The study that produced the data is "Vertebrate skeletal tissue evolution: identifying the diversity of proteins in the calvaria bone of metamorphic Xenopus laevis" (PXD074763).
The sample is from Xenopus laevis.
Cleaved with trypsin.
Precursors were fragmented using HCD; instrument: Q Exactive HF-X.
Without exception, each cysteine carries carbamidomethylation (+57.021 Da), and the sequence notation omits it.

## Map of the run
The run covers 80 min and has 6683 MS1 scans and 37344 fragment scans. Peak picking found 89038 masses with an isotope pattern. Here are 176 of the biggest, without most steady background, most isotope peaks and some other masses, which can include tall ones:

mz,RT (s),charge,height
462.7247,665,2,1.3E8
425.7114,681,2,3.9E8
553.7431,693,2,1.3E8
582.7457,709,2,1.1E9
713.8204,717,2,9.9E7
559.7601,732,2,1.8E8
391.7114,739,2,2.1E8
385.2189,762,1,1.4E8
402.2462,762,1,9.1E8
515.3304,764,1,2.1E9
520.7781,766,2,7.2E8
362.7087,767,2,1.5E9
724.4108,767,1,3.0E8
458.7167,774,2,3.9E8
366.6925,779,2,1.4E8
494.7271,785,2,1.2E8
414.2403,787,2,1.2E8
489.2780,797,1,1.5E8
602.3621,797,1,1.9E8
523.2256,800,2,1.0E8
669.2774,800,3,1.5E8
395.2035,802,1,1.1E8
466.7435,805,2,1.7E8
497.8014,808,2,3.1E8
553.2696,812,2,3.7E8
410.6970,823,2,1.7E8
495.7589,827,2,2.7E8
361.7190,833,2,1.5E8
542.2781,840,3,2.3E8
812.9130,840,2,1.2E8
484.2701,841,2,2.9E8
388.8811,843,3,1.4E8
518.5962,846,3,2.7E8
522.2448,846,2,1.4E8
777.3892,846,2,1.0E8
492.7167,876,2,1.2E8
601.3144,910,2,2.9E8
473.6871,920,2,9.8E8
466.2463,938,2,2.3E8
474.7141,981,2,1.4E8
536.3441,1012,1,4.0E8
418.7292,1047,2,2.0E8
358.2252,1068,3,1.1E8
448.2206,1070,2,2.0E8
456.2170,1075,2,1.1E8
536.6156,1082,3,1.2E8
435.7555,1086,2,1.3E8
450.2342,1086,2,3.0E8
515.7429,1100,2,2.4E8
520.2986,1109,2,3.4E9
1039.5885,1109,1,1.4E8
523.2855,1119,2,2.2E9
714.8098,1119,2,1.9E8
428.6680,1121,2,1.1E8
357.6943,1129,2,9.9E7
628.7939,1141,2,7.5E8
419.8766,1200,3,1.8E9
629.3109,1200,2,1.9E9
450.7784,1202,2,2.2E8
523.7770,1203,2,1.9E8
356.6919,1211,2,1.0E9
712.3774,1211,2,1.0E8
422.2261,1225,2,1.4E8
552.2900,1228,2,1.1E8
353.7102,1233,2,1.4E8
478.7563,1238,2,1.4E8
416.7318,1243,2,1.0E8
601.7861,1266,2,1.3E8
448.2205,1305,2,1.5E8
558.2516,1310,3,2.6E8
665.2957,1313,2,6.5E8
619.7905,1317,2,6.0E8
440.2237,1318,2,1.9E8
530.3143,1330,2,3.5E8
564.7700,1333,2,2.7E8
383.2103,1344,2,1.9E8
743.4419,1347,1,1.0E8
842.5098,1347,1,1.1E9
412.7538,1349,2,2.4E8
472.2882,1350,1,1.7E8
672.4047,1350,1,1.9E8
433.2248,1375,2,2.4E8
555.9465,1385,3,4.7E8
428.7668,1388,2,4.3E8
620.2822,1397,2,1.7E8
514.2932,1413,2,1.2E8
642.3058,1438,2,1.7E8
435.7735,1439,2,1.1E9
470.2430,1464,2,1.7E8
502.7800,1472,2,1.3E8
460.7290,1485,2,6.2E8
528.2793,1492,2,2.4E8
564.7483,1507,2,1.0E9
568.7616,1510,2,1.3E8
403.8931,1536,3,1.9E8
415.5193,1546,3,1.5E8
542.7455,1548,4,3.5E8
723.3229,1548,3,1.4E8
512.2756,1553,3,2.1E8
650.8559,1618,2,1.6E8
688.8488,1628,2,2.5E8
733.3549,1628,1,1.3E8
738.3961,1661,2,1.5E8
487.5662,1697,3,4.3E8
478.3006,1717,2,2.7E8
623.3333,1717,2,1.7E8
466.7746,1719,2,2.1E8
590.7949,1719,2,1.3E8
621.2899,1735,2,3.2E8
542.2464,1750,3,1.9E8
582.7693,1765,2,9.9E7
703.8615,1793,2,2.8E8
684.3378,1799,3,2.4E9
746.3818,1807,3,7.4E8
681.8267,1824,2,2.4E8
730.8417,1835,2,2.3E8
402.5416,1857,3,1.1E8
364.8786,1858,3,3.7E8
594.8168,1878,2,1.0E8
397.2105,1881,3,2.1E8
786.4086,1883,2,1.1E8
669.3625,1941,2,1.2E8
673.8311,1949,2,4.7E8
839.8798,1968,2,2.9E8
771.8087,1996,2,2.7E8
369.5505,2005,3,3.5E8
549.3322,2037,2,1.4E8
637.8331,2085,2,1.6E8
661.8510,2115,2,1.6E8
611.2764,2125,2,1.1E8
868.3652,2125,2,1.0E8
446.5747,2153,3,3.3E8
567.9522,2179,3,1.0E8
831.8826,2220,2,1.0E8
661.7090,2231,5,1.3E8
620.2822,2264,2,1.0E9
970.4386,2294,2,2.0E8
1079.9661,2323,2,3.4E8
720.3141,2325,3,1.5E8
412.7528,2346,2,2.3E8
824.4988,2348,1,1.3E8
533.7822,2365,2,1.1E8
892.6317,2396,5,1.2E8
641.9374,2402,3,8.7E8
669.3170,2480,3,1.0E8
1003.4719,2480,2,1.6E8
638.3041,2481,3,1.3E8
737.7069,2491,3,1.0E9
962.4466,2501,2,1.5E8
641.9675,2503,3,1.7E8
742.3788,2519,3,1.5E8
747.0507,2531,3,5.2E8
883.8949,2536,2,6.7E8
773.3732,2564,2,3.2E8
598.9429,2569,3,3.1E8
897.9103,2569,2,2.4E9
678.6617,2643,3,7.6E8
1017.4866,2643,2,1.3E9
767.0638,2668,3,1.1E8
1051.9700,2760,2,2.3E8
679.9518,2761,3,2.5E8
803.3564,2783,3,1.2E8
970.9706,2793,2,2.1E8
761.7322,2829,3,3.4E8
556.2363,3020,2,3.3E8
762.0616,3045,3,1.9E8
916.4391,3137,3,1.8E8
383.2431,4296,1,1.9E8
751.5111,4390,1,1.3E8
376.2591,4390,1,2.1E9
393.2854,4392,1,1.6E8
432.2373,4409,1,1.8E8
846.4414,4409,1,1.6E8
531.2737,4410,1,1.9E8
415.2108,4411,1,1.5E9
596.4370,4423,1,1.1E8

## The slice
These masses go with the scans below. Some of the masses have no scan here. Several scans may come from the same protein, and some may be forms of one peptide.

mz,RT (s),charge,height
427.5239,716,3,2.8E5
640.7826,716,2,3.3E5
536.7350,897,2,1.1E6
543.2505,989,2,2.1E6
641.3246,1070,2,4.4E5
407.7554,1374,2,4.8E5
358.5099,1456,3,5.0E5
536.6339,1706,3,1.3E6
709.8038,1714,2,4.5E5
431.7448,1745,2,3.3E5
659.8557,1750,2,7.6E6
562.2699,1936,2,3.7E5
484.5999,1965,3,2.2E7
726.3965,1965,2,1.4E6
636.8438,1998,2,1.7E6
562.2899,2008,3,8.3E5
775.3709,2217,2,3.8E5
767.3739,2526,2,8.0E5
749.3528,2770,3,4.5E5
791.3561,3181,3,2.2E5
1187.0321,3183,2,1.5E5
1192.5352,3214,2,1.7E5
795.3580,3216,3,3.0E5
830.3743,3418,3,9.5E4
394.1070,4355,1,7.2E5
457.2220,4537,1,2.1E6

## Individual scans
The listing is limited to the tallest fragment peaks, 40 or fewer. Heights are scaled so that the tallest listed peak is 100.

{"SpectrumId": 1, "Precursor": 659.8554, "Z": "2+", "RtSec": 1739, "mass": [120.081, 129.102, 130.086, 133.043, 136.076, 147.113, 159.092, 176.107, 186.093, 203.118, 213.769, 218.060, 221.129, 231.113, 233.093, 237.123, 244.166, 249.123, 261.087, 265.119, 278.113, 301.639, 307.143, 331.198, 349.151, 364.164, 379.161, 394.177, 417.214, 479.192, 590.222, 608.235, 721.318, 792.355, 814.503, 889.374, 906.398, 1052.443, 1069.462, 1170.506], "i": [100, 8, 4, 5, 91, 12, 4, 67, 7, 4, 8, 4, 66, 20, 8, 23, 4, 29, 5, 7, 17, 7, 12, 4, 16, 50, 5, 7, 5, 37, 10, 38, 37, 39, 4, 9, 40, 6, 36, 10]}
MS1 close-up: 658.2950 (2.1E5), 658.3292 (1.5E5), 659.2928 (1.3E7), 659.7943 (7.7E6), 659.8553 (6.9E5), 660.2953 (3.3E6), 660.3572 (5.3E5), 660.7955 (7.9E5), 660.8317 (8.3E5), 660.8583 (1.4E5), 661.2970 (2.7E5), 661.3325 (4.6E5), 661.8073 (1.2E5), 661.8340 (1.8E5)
Shortlist:
1. LSSGCSGILISPK: 0.90
From: Inactive serine protease 35 (prss35.S, A0A1L8G3L1)
Fragment annotation:
ion	m/z
y1	147.113
y2	244.166
y3	331.198
y8	814.503
y1-18	129.102
y1-17	130.086
imm C(cam)	133.043
Another precursor seems to contribute: FTYNALEDGCK, charge 2, m/z 659.29; its peaks: b2 249.123, y2 307.143, y3 364.164, y4 479.192, y5 608.235, y6 721.318, y7 792.355, y8 906.398, y9 1069.462, y10 1170.506

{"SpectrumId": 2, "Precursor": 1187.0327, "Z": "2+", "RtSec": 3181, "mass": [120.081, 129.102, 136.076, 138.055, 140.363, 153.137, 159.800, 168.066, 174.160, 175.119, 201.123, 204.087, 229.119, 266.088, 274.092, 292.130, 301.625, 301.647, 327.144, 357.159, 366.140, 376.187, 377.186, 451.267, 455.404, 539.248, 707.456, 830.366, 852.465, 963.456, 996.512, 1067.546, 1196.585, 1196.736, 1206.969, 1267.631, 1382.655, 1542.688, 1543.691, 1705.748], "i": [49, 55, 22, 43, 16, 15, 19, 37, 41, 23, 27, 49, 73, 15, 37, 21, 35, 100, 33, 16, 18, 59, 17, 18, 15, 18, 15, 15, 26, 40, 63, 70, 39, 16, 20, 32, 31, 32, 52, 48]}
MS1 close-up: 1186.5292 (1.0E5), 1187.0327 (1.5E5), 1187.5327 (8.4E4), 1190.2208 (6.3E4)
Shortlist:
1. DLFYQYCDAEAGSSGSGIYIR selected as M+1: 0.99
From: Inactive serine protease 35 (prss35.S, A0A1L8G3L1)
Fragment annotation:
ion	m/z
y1	175.119
y3	451.267
y8	852.465
y10	996.512
y11	1067.546
y12	1196.585
y13	1267.631
y14	1382.655
y15	1542.688
y16	1705.748
b2	229.119
b3	376.187
b4	539.248
b6	830.366
a2	201.123
internal-YQ	292.130
imm F	120.081
imm Y	136.076
y15 isotope	1543.691

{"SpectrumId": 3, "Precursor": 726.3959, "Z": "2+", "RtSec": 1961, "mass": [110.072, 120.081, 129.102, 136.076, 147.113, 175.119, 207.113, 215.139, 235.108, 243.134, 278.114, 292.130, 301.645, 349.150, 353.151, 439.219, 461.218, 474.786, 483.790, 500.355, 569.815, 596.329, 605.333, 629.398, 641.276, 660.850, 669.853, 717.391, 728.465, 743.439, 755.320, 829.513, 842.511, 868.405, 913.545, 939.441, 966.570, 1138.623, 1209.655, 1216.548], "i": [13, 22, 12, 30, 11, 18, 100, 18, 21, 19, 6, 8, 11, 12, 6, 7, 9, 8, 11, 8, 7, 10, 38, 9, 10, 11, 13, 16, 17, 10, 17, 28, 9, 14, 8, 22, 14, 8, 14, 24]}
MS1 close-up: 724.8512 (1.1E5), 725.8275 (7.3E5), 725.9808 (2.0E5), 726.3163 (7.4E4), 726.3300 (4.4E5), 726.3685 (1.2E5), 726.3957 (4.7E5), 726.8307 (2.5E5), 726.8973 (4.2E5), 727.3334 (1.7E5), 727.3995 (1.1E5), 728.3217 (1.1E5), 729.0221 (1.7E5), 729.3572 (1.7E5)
Shortlist:
1. LEAGDHTVELLVR: 0.99
From: SPARC (sparc.L, Q7SZ40)
Fragment annotation:
ion	m/z
y1	175.119
y4	500.355
y5	629.398
y6	728.465
y7	829.513
y8	966.570
y8^2+	483.790
y10	1138.623
y10^2+	569.815
y11	1209.655
y11^2+	605.333
y12^2+	669.853
b2	243.134
y8-18^2+	474.786
y11-18^2+	596.329
y12-18^2+	660.850
a2	215.139
precursor-18^2+	717.391
imm H	110.072

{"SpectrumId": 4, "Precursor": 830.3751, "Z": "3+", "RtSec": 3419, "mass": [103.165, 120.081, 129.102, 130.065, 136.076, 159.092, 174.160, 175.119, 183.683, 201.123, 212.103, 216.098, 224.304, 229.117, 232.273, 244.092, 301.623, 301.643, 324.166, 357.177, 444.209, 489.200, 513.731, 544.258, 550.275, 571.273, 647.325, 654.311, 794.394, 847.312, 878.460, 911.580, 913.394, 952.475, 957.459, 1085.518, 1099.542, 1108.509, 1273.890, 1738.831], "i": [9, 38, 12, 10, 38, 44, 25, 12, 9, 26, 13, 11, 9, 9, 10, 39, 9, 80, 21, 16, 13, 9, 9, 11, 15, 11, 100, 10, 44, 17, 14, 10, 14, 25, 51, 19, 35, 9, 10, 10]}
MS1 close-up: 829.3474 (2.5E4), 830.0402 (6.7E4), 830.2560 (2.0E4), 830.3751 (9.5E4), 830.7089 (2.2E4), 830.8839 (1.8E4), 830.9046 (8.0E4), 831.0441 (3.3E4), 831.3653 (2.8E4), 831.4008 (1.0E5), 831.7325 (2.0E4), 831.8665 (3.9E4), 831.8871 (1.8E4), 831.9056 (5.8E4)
Shortlist:
1. NELSPEENFDDLQYFPNFNR selected as M+1: 0.99
From: Secretogranin-3 (scg3.S, A0A1L8GSZ6)
Fragment annotation:
ion	m/z
y1	175.119
y4	550.275
y5	647.325
y5^2+	324.166
y6	794.394
y7	957.459
y8	1085.518
b2	244.092
b3	357.177
b4	444.209
b8	913.394
a2	216.098
internal-LS	201.123
internal-PN	212.103
internal-DL	229.117
imm F	120.081
imm Y	136.076

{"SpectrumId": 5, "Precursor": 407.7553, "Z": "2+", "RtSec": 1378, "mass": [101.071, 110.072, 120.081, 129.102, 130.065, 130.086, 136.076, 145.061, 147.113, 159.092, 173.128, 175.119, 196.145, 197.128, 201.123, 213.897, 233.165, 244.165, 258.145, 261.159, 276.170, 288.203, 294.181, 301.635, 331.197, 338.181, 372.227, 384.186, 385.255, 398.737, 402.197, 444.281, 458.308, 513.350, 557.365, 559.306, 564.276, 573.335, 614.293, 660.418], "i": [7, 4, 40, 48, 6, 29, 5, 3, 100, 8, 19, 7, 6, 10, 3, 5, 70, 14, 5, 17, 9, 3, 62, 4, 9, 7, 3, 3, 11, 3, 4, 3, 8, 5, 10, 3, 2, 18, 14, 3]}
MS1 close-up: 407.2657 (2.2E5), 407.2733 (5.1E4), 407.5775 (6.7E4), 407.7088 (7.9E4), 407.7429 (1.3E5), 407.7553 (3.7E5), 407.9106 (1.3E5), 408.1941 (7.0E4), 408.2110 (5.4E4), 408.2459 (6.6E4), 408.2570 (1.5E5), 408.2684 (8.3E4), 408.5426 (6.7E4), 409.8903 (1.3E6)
Relative to scan 1, the neutral mass is about 504.20 Da lighter. Recurring here: that scan's y1, y2 and y3.
Shortlist:
1. SGILISPK: 0.99
From: Inactive serine protease 35 (prss35.S, A0A1L8G3L1)
Fragment annotation:
ion	m/z
y1	147.113
y2	244.165
y3	331.197
y4	444.281
y5	557.365
b2	145.061
b3	258.145
y1-18	129.102
y1-17	130.086

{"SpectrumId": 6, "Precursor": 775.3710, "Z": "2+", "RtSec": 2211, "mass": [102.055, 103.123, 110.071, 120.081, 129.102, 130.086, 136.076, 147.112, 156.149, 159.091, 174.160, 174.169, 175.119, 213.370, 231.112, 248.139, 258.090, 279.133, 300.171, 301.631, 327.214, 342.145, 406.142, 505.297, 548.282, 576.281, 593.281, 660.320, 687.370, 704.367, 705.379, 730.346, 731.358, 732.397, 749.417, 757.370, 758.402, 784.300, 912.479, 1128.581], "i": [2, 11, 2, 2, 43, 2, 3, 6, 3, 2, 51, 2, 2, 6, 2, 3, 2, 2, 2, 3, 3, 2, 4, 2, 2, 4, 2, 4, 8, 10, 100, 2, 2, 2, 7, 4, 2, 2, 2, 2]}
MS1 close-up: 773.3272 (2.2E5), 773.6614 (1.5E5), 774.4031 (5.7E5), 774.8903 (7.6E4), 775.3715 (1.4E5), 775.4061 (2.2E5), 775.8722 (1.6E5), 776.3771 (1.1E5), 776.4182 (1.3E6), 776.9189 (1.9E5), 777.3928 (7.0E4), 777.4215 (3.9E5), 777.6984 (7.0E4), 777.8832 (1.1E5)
Shortlist:
1. QFM(ox)TNYPFSTAVK: 0.90
From: Inactive serine protease 35 (prss35.S, A0A1L8G3L1)
Fragment annotation:
ion	m/z
y1	147.112
y5	505.297
y7	749.417
y8	912.479
y1-18	129.102
y1-17	130.086
y7-17	732.397
b3-17	406.142
b6-17	784.300
a2	248.139
imm F	120.081
imm Y	136.076

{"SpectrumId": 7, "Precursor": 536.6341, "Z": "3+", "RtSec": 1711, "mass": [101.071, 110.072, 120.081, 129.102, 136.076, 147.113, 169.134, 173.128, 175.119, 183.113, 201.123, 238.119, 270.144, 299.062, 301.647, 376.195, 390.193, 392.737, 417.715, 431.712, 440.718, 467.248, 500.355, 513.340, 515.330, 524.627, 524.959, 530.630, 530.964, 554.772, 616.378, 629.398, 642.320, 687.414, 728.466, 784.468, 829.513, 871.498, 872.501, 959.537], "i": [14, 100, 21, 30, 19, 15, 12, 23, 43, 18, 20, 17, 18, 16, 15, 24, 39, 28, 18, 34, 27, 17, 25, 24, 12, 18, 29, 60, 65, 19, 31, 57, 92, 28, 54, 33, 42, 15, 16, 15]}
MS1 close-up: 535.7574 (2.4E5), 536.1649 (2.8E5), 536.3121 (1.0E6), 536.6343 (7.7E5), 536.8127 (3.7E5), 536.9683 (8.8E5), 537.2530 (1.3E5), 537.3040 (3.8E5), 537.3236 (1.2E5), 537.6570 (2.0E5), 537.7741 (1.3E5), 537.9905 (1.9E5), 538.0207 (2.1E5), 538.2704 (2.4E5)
Compared with scan 3, this peptide measures about 156.10 Da heavier. Recurring here: that scan's y1, y4, y5, y6 and y7.
Shortlist:
1. RLEAGDHTVELLVR: 0.90
From: SPARC (sparc.L, Q7SZ40)
Fragment annotation:
ion	m/z
y1	175.119
y4	500.355
y5	629.398
y6	728.466
y7	829.513
b6	642.320
b7^2+	390.193
b8^2+	440.718
b10^2+	554.772
b8-18^2+	431.712
precursor-18^3+	530.630
internal-TV-28	173.128
internal-TV-18	183.113
internal-TV	201.123
imm H	110.072
precursor-18^3+ isotope	530.964

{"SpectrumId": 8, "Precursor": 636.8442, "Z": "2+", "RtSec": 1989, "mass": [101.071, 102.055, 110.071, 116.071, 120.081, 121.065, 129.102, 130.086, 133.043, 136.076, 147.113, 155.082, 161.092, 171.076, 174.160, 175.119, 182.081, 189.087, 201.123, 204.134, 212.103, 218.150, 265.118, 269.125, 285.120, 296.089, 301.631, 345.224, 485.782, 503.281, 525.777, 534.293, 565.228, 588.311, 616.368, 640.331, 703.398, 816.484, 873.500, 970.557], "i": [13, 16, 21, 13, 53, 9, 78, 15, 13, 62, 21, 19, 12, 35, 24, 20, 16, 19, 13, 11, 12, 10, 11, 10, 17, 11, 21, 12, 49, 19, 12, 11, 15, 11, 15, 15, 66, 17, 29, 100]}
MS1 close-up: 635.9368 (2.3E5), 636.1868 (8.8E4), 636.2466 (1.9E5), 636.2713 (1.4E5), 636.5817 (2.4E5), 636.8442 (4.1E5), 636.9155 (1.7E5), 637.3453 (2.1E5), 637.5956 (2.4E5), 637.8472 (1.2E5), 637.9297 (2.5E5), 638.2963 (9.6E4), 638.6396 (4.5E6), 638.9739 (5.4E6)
Shortlist:
1. STNPGISIGDIAK: 0.90
2. STNPGITIGDVAK: 0.05
Another sequence also explains some of the peaks.
From: High mobility group protein B3 (hmgb3.S, A0A8J1LM83)
Fragment annotation for the leading candidate:
ion	m/z
y1	147.113
y2	218.150
y5	503.281
y6	616.368
y7	703.398
y8	816.484
y9	873.500
y10	970.557
y10^2+	485.782
b2	189.087
y1-18	129.102
y1-17	130.086
y2-17	201.123
y11-17^2+	534.293
b2-18	171.076
b3-18	285.120
a2	161.092
internal-PG	155.082
internal-NP	212.103
internal-NPG	269.125

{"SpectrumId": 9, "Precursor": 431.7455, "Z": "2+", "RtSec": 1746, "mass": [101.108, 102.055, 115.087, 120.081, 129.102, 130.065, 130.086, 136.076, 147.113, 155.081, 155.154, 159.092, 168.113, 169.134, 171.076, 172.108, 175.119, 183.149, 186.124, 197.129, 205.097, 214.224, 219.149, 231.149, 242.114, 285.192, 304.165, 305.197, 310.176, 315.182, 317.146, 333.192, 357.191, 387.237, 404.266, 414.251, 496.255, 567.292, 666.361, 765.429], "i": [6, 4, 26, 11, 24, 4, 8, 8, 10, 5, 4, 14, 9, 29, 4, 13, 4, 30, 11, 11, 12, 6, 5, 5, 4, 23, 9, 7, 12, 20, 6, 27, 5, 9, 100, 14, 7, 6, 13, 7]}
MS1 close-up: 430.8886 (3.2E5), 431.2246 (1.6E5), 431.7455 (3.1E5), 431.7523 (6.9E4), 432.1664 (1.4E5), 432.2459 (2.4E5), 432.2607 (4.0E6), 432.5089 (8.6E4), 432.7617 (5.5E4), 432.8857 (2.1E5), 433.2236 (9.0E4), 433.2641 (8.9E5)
Shortlist:
1. PVVAWYK: 0.99
From: Obscurin (LOC108718692, A0A8J1KY77)
Fragment annotation:
ion	m/z
y1	147.113
y2	310.176
y3	496.255
y4	567.292
y5	666.361
y6	765.429
b2	197.129
y1-18	129.102
y1-17	130.086
a2	169.134
internal-VAW	357.191
imm K	101.108
imm Y	136.076
imm W	159.092

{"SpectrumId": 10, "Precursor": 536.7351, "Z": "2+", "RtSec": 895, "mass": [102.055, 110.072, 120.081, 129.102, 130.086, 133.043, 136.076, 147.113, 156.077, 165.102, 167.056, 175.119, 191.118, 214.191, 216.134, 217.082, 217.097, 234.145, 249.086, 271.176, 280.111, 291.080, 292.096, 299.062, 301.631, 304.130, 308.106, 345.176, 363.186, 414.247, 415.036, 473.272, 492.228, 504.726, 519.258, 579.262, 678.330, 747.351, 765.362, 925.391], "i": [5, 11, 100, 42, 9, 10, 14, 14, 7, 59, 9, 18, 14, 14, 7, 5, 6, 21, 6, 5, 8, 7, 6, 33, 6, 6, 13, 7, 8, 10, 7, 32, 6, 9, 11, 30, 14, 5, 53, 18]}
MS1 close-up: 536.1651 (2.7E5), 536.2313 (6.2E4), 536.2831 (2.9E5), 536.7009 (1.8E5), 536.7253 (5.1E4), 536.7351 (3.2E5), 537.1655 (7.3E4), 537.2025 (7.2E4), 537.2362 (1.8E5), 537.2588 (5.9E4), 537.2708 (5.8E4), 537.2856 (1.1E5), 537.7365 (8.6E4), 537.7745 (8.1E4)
Shortlist:
1. FCSVSEESK: 0.99
From: a variant or close relative of Inactive serine protease 35 (prss35.S, A0A1L8G3L1)
Fragment annotation:
ion	m/z
y1	147.113
y2	234.145
y3	363.186
y4	492.228
y5	579.262
y6	678.330
y7	765.362
y8	925.391
b2	308.106
y1-18	129.102
y1-17	130.086
y2-18	216.134
y3-18	345.176
y7-18	747.351
a2	280.111
internal-SE	217.082
imm E	102.055
imm F	120.081
imm C(cam)	133.043

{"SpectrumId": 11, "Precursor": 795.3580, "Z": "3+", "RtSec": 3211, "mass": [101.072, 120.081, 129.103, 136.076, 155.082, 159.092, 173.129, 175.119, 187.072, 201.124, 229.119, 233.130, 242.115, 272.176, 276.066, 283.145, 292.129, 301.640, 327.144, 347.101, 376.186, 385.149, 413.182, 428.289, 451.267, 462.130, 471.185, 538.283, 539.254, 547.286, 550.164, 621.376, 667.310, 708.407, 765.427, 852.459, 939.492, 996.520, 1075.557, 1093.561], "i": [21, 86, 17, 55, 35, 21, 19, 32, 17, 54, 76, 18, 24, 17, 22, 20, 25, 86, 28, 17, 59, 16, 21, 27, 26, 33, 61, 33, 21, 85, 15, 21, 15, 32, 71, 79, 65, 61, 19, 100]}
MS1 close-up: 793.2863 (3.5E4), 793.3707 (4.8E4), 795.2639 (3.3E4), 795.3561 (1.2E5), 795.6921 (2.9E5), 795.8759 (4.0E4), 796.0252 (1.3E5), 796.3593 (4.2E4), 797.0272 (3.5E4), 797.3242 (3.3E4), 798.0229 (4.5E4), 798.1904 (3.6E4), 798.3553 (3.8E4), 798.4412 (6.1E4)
Shortlist:
1. DLFYQYCDADPGSSGSGIYIR: 0.99
From: a variant or close relative of Inactive serine protease 35 (prss35.S, A0A1L8G3L1)
Fragment annotation:
ion	m/z
y1	175.119
y3	451.267
y5	621.376
y6	708.407
y7	765.427
y8	852.459
y9	939.492
y10	996.520
y11	1093.561
y11^2+	547.286
b2	229.119
b3	376.186
b4	539.254
b5	667.310
y11-18	1075.557
y11-18^2+	538.283
a2	201.124
internal-PG	155.082
internal-DA	187.072
internal-PGS	242.115
internal-CD	276.066
internal-YQ	292.129
internal-CDA	347.101
internal-CDAD	462.130
imm Q	101.072
imm F	120.081
imm Y	136.076

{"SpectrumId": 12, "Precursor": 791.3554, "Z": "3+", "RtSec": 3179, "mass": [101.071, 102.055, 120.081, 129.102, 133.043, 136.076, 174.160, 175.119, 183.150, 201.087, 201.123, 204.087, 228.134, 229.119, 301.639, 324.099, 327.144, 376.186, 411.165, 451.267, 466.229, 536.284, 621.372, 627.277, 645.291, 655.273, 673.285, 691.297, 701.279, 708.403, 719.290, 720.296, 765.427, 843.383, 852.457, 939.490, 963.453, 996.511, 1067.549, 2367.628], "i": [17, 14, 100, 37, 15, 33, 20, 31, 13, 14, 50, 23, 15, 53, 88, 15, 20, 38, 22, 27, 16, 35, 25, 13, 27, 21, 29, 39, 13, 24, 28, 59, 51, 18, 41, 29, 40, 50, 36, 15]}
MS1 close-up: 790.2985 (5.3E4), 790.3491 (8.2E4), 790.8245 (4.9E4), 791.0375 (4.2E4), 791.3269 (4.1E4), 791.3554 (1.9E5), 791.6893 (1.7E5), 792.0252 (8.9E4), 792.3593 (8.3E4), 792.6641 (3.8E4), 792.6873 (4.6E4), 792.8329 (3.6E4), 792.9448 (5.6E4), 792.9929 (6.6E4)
Shortlist:
1. DLFYQYCDAEAGSSGSGIYIR: 0.99
From: Inactive serine protease 35 (prss35.S, A0A1L8G3L1)
Fragment annotation:
ion	m/z
y1	175.119
y3	451.267
y5	621.372
y6	708.403
y7	765.427
y8	852.457
y9	939.490
y10	996.511
y11	1067.549
b2	229.119
b3	376.186
a2	201.123
internal-AE	201.087
internal-YC	324.099
imm Q	101.071
imm E	102.055
imm F	120.081
imm C(cam)	133.043
imm Y	136.076

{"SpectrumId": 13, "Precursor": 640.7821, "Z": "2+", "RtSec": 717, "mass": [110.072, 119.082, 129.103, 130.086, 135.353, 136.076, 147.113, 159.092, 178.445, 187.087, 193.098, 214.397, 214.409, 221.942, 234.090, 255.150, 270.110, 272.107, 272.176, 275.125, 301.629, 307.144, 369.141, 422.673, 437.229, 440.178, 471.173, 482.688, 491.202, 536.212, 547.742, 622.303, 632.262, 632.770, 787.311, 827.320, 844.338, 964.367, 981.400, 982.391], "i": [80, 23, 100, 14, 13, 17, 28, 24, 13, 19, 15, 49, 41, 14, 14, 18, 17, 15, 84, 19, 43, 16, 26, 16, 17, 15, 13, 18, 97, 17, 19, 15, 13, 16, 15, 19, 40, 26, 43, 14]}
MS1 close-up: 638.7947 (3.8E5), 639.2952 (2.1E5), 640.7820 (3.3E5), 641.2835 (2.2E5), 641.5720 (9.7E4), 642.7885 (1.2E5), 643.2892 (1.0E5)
Shortlist:
1. WIHGNHDNCK: 0.99
From: Inactive serine protease 35 (prss35.S, A0A1L8G3L1)
Fragment annotation:
ion	m/z
y1	147.113
y2	307.144
y4	536.212
y6	787.311
y7	844.338
y7^2+	422.673
y8	981.400
y8^2+	491.202
y9^2+	547.742
b3	437.229
y1-18	129.103
y1-17	130.086
y7-17	827.320
y8-17	964.367
y8-17^2+	482.688
a2	272.176
imm H	110.072
imm W	159.092

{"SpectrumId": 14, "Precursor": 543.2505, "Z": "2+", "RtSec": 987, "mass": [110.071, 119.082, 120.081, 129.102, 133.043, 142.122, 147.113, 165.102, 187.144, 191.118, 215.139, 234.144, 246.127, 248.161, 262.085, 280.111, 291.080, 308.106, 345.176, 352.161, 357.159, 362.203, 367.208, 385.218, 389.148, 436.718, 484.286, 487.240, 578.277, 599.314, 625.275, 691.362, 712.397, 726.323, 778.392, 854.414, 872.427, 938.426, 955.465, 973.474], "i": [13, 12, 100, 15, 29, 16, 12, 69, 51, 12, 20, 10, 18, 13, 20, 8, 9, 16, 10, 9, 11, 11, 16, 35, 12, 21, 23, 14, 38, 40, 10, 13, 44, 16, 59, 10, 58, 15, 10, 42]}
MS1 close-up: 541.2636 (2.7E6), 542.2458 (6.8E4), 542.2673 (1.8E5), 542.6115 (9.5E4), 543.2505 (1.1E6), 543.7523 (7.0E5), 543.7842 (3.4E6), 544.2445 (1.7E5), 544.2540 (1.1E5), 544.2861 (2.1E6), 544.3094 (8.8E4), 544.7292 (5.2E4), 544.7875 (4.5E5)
Shortlist:
1. FCSISEQSK: 0.99
From: Inactive serine protease 35 (prss35.S, A0A1L8G3L1)
Fragment annotation:
ion	m/z
y1	147.113
y2	234.144
y3	362.203
y4^2+	246.127
y5	578.277
y6	691.362
y7	778.392
y8	938.426
b2	308.106
y1-18	129.102
y3-17	345.176
a2	280.111
imm F	120.081
imm C(cam)	133.043
Another precursor seems to contribute: ITCIDVHTK, charge 2, m/z 543.78; its peaks: b2 215.139, y2 248.161, y3 385.218, y4 484.286, y5 599.314, y6 712.397, y7 872.427, y8 973.474

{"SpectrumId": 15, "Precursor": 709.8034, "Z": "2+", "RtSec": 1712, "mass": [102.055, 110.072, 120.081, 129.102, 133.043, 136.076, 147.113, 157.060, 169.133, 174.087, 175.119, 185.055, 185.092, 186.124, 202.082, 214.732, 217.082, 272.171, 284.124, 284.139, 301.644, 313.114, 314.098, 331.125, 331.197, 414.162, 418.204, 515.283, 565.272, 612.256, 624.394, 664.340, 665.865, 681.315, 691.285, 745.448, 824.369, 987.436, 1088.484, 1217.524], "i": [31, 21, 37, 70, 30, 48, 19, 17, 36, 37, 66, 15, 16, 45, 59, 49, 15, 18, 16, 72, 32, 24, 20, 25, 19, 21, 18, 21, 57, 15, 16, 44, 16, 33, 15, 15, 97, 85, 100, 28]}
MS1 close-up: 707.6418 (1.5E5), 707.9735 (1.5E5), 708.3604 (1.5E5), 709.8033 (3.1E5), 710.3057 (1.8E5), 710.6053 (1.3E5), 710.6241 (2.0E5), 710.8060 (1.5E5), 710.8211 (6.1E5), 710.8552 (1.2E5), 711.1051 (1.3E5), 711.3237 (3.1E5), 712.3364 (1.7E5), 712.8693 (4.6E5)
Shortlist:
1. NSETYCVFQDR: 0.99
From: Chordin-like protein 1 (chrdl1.L, A0A8J1LGI7)
Fragment annotation:
ion	m/z
y1	175.119
y3	418.204
y4	565.272
y5	664.340
y6	824.369
y7	987.436
y8	1088.484
y9	1217.524
b2	202.082
b3	331.125
b2-17	185.055
b3-18	313.114
b3-17	314.098
b4-18	414.162
a2	174.087
internal-SE	217.082
imm E	102.055
imm F	120.081
imm C(cam)	133.043
imm Y	136.076

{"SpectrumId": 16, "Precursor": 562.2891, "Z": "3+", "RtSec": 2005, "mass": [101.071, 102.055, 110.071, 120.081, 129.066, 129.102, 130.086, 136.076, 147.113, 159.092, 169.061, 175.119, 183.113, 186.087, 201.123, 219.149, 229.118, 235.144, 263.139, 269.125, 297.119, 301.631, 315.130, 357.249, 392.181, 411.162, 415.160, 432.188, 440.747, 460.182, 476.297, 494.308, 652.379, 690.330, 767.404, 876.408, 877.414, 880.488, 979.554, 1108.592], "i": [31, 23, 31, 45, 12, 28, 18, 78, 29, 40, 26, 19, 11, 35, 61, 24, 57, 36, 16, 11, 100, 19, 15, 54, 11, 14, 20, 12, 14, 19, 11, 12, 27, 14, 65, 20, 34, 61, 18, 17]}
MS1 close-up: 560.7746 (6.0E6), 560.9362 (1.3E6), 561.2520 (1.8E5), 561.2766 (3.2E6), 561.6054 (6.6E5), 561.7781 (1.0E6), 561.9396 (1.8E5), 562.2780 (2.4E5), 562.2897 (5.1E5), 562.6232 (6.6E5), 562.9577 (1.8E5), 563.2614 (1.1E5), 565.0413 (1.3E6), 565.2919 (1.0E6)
Shortlist:
1. EGQYVEVLDSAHPLK: 0.99
From: Obscurin (LOC108718692, A0A8J1KY77)
Fragment annotation:
ion	m/z
y1	147.113
y3	357.249
y4	494.308
y6	652.379
y7	767.404
y8	880.488
y8^2+	440.747
y9	979.554
y10	1108.592
b3	315.130
y1-18	129.102
y1-17	130.086
y4-18	476.297
b2-18	169.061
b3-18	297.119
b4-18	460.182
a1	102.055
internal-GQ	186.087
internal-VE-28	201.123
internal-VE	229.118
internal-YV-28	235.144
internal-YV	263.139
internal-YVE	392.181
internal-DSAH	411.162
imm Q	101.071
imm H	110.071
imm Y	136.076

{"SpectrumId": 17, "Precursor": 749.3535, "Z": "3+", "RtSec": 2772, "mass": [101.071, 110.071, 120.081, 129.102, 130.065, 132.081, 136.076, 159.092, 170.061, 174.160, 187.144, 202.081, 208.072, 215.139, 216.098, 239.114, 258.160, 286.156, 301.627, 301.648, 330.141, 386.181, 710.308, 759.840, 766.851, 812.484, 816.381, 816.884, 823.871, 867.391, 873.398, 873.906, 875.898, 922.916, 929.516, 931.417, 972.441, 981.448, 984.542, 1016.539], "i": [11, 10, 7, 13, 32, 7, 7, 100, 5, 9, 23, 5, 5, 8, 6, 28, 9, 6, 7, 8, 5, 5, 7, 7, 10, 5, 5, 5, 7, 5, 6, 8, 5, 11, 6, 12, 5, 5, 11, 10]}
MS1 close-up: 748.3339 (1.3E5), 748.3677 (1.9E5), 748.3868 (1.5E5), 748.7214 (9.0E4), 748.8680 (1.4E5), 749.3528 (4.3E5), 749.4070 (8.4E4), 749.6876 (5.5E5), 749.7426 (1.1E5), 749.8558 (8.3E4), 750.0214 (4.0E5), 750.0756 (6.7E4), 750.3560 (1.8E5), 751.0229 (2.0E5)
Shortlist: no reliable match

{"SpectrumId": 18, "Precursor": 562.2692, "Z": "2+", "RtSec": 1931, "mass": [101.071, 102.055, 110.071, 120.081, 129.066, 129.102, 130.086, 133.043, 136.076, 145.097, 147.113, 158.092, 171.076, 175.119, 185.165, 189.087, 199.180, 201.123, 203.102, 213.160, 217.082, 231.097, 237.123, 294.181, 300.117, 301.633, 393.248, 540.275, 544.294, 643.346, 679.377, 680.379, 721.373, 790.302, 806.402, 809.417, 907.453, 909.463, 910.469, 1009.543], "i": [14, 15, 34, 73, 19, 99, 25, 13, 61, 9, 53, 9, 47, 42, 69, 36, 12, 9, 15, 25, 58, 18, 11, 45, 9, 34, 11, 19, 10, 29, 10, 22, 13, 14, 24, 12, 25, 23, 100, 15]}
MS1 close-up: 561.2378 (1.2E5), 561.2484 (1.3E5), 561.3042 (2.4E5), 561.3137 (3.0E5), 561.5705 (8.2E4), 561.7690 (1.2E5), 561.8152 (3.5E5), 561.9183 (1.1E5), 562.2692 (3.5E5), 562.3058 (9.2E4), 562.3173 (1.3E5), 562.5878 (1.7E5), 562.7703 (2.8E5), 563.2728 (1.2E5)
Shortlist:
1. TDTYSYVFK: 0.99
From: Obscurin (LOC108718692, A0A8J1KY77)
Fragment annotation:
ion	m/z
y1	147.113
y2	294.181
y3	393.248
y5	643.346
y6	806.402
y7	907.453
b2	217.082
y1-18	129.102
y1-17	130.086
b3-18	300.117
a2	189.087
imm F	120.081
imm Y	136.076

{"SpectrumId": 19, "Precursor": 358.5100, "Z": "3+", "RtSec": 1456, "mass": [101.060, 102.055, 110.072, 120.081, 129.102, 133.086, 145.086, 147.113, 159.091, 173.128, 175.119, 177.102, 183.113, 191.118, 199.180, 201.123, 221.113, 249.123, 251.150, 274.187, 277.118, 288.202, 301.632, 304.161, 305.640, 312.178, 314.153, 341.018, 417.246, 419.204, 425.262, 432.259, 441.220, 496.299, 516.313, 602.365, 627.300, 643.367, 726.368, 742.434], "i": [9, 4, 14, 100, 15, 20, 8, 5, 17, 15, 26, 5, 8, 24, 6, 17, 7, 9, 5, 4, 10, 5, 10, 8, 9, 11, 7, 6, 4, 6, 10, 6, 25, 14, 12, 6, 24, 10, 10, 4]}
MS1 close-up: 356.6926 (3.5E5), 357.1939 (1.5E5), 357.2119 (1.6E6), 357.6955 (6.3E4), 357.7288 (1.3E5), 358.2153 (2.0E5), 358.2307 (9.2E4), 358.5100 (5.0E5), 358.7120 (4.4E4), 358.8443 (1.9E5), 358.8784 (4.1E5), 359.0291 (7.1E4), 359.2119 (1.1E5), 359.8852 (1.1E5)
Shortlist:
1. AFEVWHER: 0.99
From: Obscurin (LOC108718692, A0A8J1KY77)
Fragment annotation:
ion	m/z
y1	175.119
y2	304.161
y3	441.220
y3^2+	221.113
y4	627.300
y4^2+	314.153
y5	726.368
y4-17^2+	305.640
y6-18^2+	419.204
a2	191.118
internal-FE-28	249.123
internal-FE	277.118
imm E	102.055
imm H	110.072
imm F	120.081
imm W	159.091
Another precursor seems to contribute: KGFVFALHR, charge 3, m/z 358.88; its peaks: y2 312.178, y3 425.262, b4 432.259, y4 496.299, y5 643.367, y6 742.434

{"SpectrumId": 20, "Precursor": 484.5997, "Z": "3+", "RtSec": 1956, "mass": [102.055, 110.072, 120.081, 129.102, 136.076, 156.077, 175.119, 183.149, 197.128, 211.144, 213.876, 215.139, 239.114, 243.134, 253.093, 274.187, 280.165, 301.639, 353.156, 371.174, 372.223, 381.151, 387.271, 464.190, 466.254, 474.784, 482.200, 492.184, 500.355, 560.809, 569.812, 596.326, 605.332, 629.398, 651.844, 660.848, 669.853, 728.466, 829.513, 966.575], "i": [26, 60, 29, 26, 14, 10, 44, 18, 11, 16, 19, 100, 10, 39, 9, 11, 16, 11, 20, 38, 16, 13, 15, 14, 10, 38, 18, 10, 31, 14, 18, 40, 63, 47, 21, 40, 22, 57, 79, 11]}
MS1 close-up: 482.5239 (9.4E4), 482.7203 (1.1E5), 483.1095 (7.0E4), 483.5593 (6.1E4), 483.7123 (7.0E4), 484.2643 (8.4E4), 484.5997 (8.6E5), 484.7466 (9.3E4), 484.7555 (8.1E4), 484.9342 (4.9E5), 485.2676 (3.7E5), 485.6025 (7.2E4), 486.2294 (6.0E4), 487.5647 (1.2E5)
Same neutral mass as scan 3, in a different charge state and at about the same time. Recurring here: scan 3's y4, y5, y6, y7, y8, y10^2+, y11^2+ and y12^2+.
Shortlist:
1. LEAGDHTVELLVR: 0.99
From: SPARC (sparc.L, Q7SZ40)
Fragment annotation:
ion	m/z
y1	175.119
y2	274.187
y3	387.271
y4	500.355
y5	629.398
y6	728.466
y7	829.513
y8	966.575
y10^2+	569.812
y11^2+	605.332
y12^2+	669.853
b2	243.134
y8-18^2+	474.784
y10-18^2+	560.809
y11-18^2+	596.326
y12-18^2+	660.848
a2	215.139
internal-HT	239.114
internal-DH	253.093
internal-AGDH	381.151
imm E	102.055
imm H	110.072

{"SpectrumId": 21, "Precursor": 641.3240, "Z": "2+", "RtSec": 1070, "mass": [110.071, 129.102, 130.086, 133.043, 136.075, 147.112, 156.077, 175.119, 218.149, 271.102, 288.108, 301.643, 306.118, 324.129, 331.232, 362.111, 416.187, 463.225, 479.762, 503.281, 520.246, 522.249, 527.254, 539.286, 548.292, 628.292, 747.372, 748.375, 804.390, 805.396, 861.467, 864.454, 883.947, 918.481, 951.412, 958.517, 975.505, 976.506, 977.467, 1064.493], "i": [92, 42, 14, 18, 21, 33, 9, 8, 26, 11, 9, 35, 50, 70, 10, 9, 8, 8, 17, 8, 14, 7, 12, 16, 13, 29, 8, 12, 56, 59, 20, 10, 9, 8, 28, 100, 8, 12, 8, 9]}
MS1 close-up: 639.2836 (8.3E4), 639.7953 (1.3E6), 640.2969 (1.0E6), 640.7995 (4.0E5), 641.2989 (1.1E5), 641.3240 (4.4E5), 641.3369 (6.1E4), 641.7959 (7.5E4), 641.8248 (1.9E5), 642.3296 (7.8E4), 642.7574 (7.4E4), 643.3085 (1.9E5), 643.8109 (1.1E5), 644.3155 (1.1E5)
Shortlist:
1. GEHPGSTIGDIAK: 0.99
From: a variant or close relative of High mobility group protein B3 (hmgb3.S, A0A8J1LM83)
Fragment annotation:
ion	m/z
y1	147.112
y2	218.149
y3	331.232
y5	503.281
y9	861.467
y10	958.517
y10^2+	479.762
y11^2+	548.292
b3	324.129
b10	951.412
b11	1064.493
y1-18	129.102
y1-17	130.086
y11-18^2+	539.286
b3-18	306.118
imm H	110.071

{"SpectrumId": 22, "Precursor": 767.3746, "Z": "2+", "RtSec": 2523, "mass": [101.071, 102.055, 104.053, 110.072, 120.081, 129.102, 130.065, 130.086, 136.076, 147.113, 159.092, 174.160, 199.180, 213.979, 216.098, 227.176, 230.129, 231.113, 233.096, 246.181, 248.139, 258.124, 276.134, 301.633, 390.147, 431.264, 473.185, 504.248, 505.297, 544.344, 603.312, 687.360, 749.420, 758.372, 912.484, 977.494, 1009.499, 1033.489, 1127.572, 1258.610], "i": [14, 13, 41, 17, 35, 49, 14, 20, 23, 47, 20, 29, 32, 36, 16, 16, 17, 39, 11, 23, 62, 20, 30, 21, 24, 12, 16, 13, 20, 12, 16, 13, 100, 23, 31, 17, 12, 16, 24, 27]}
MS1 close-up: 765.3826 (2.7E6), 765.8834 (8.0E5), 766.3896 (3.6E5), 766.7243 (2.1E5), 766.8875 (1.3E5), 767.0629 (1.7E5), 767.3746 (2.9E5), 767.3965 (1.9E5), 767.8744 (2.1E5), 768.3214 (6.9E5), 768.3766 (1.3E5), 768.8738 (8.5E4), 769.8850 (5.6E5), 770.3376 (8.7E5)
Relative to scan 6, the neutral mass is about 15.99 Da lighter. Recurring here: that scan's y1, y5, y7 and y8.
Shortlist:
1. QFMTNYPFSTAVK: 0.99
From: Inactive serine protease 35 (prss35.S, A0A1L8G3L1)
Fragment annotation:
ion	m/z
y1	147.113
y2	246.181
y5	505.297
y7	749.420
y8	912.484
y10	1127.572
y11	1258.610
b2	276.134
y1-18	129.102
y1-17	130.086
y9-17	1009.499
b2-18	258.124
b3-17	390.147
a1	101.071
a2	248.139
precursor-18^2+	758.372
internal-TN	216.098
internal-MT	233.096
internal-PFSTA	504.248
internal-PFSTAV	603.312
imm M	104.053
imm F	120.081
imm Y	136.076

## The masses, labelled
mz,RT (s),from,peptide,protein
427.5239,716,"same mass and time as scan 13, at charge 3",WIHGNHDNCK,prss35.S
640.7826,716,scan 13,WIHGNHDNCK,prss35.S
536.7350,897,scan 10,FCSVSEESK,a variant or close relative of prss35.S
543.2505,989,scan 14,FCSISEQSK,prss35.S
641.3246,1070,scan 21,GEHPGSTIGDIAK,a variant or close relative of hmgb3.S
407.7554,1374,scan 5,SGILISPK,prss35.S
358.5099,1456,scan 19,AFEVWHER,Obscurin (A0A8J1KY77)
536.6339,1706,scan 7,RLEAGDHTVELLVR,sparc.L
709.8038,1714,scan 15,NSETYCVFQDR,chrdl1.L
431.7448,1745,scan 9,PVVAWYK,Obscurin (A0A8J1KY77)
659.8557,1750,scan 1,LSSGCSGILISPK,prss35.S
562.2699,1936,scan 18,TDTYSYVFK,Obscurin (A0A8J1KY77)
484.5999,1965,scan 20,LEAGDHTVELLVR,sparc.L
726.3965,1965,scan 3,LEAGDHTVELLVR,sparc.L
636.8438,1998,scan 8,STNPGISIGDIAK,hmgb3.S
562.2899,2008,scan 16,EGQYVEVLDSAHPLK,Obscurin (A0A8J1KY77)
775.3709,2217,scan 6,QFM(ox)TNYPFSTAVK,prss35.S
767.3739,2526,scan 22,QFMTNYPFSTAVK,prss35.S
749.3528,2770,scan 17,unknown,-
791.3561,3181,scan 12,DLFYQYCDAEAGSSGSGIYIR,prss35.S
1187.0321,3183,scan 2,DLFYQYCDAEAGSSGSGIYIR selected as M+1,prss35.S
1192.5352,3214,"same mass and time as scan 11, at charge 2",DLFYQYCDADPGSSGSGIYIR,a variant or close relative of prss35.S
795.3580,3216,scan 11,DLFYQYCDADPGSSGSGIYIR,a variant or close relative of prss35.S
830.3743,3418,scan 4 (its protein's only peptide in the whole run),NELSPEENFDDLQYFPNFNR selected as M+1,scg3.S (rests on one peptide)
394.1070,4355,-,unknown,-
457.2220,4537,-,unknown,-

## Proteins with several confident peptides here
- Scans 1, 2, 5, 6, 10, 11, 12, 13, 14 and 22: 8 peptides of Inactive serine protease 35 (prss35.S, A0A1L8G3L1) or of its close relatives.
- Scans 3, 7 and 20: 2 peptides of SPARC (sparc.L, Q7SZ40). These scans cover residues 202-215 of its 300 residues.
- Scans 8 and 21: 2 peptides of High mobility group protein B3 (hmgb3.S, A0A8J1LM83) or of its close relatives.
- Scans 9, 16, 18 and 19: 4 peptides of Obscurin (LOC108718692, A0A8J1KY77). These scans cover residues 8449-8463, 8765-8773, 8793-8800 and 8868-8874 of its 11070 residues.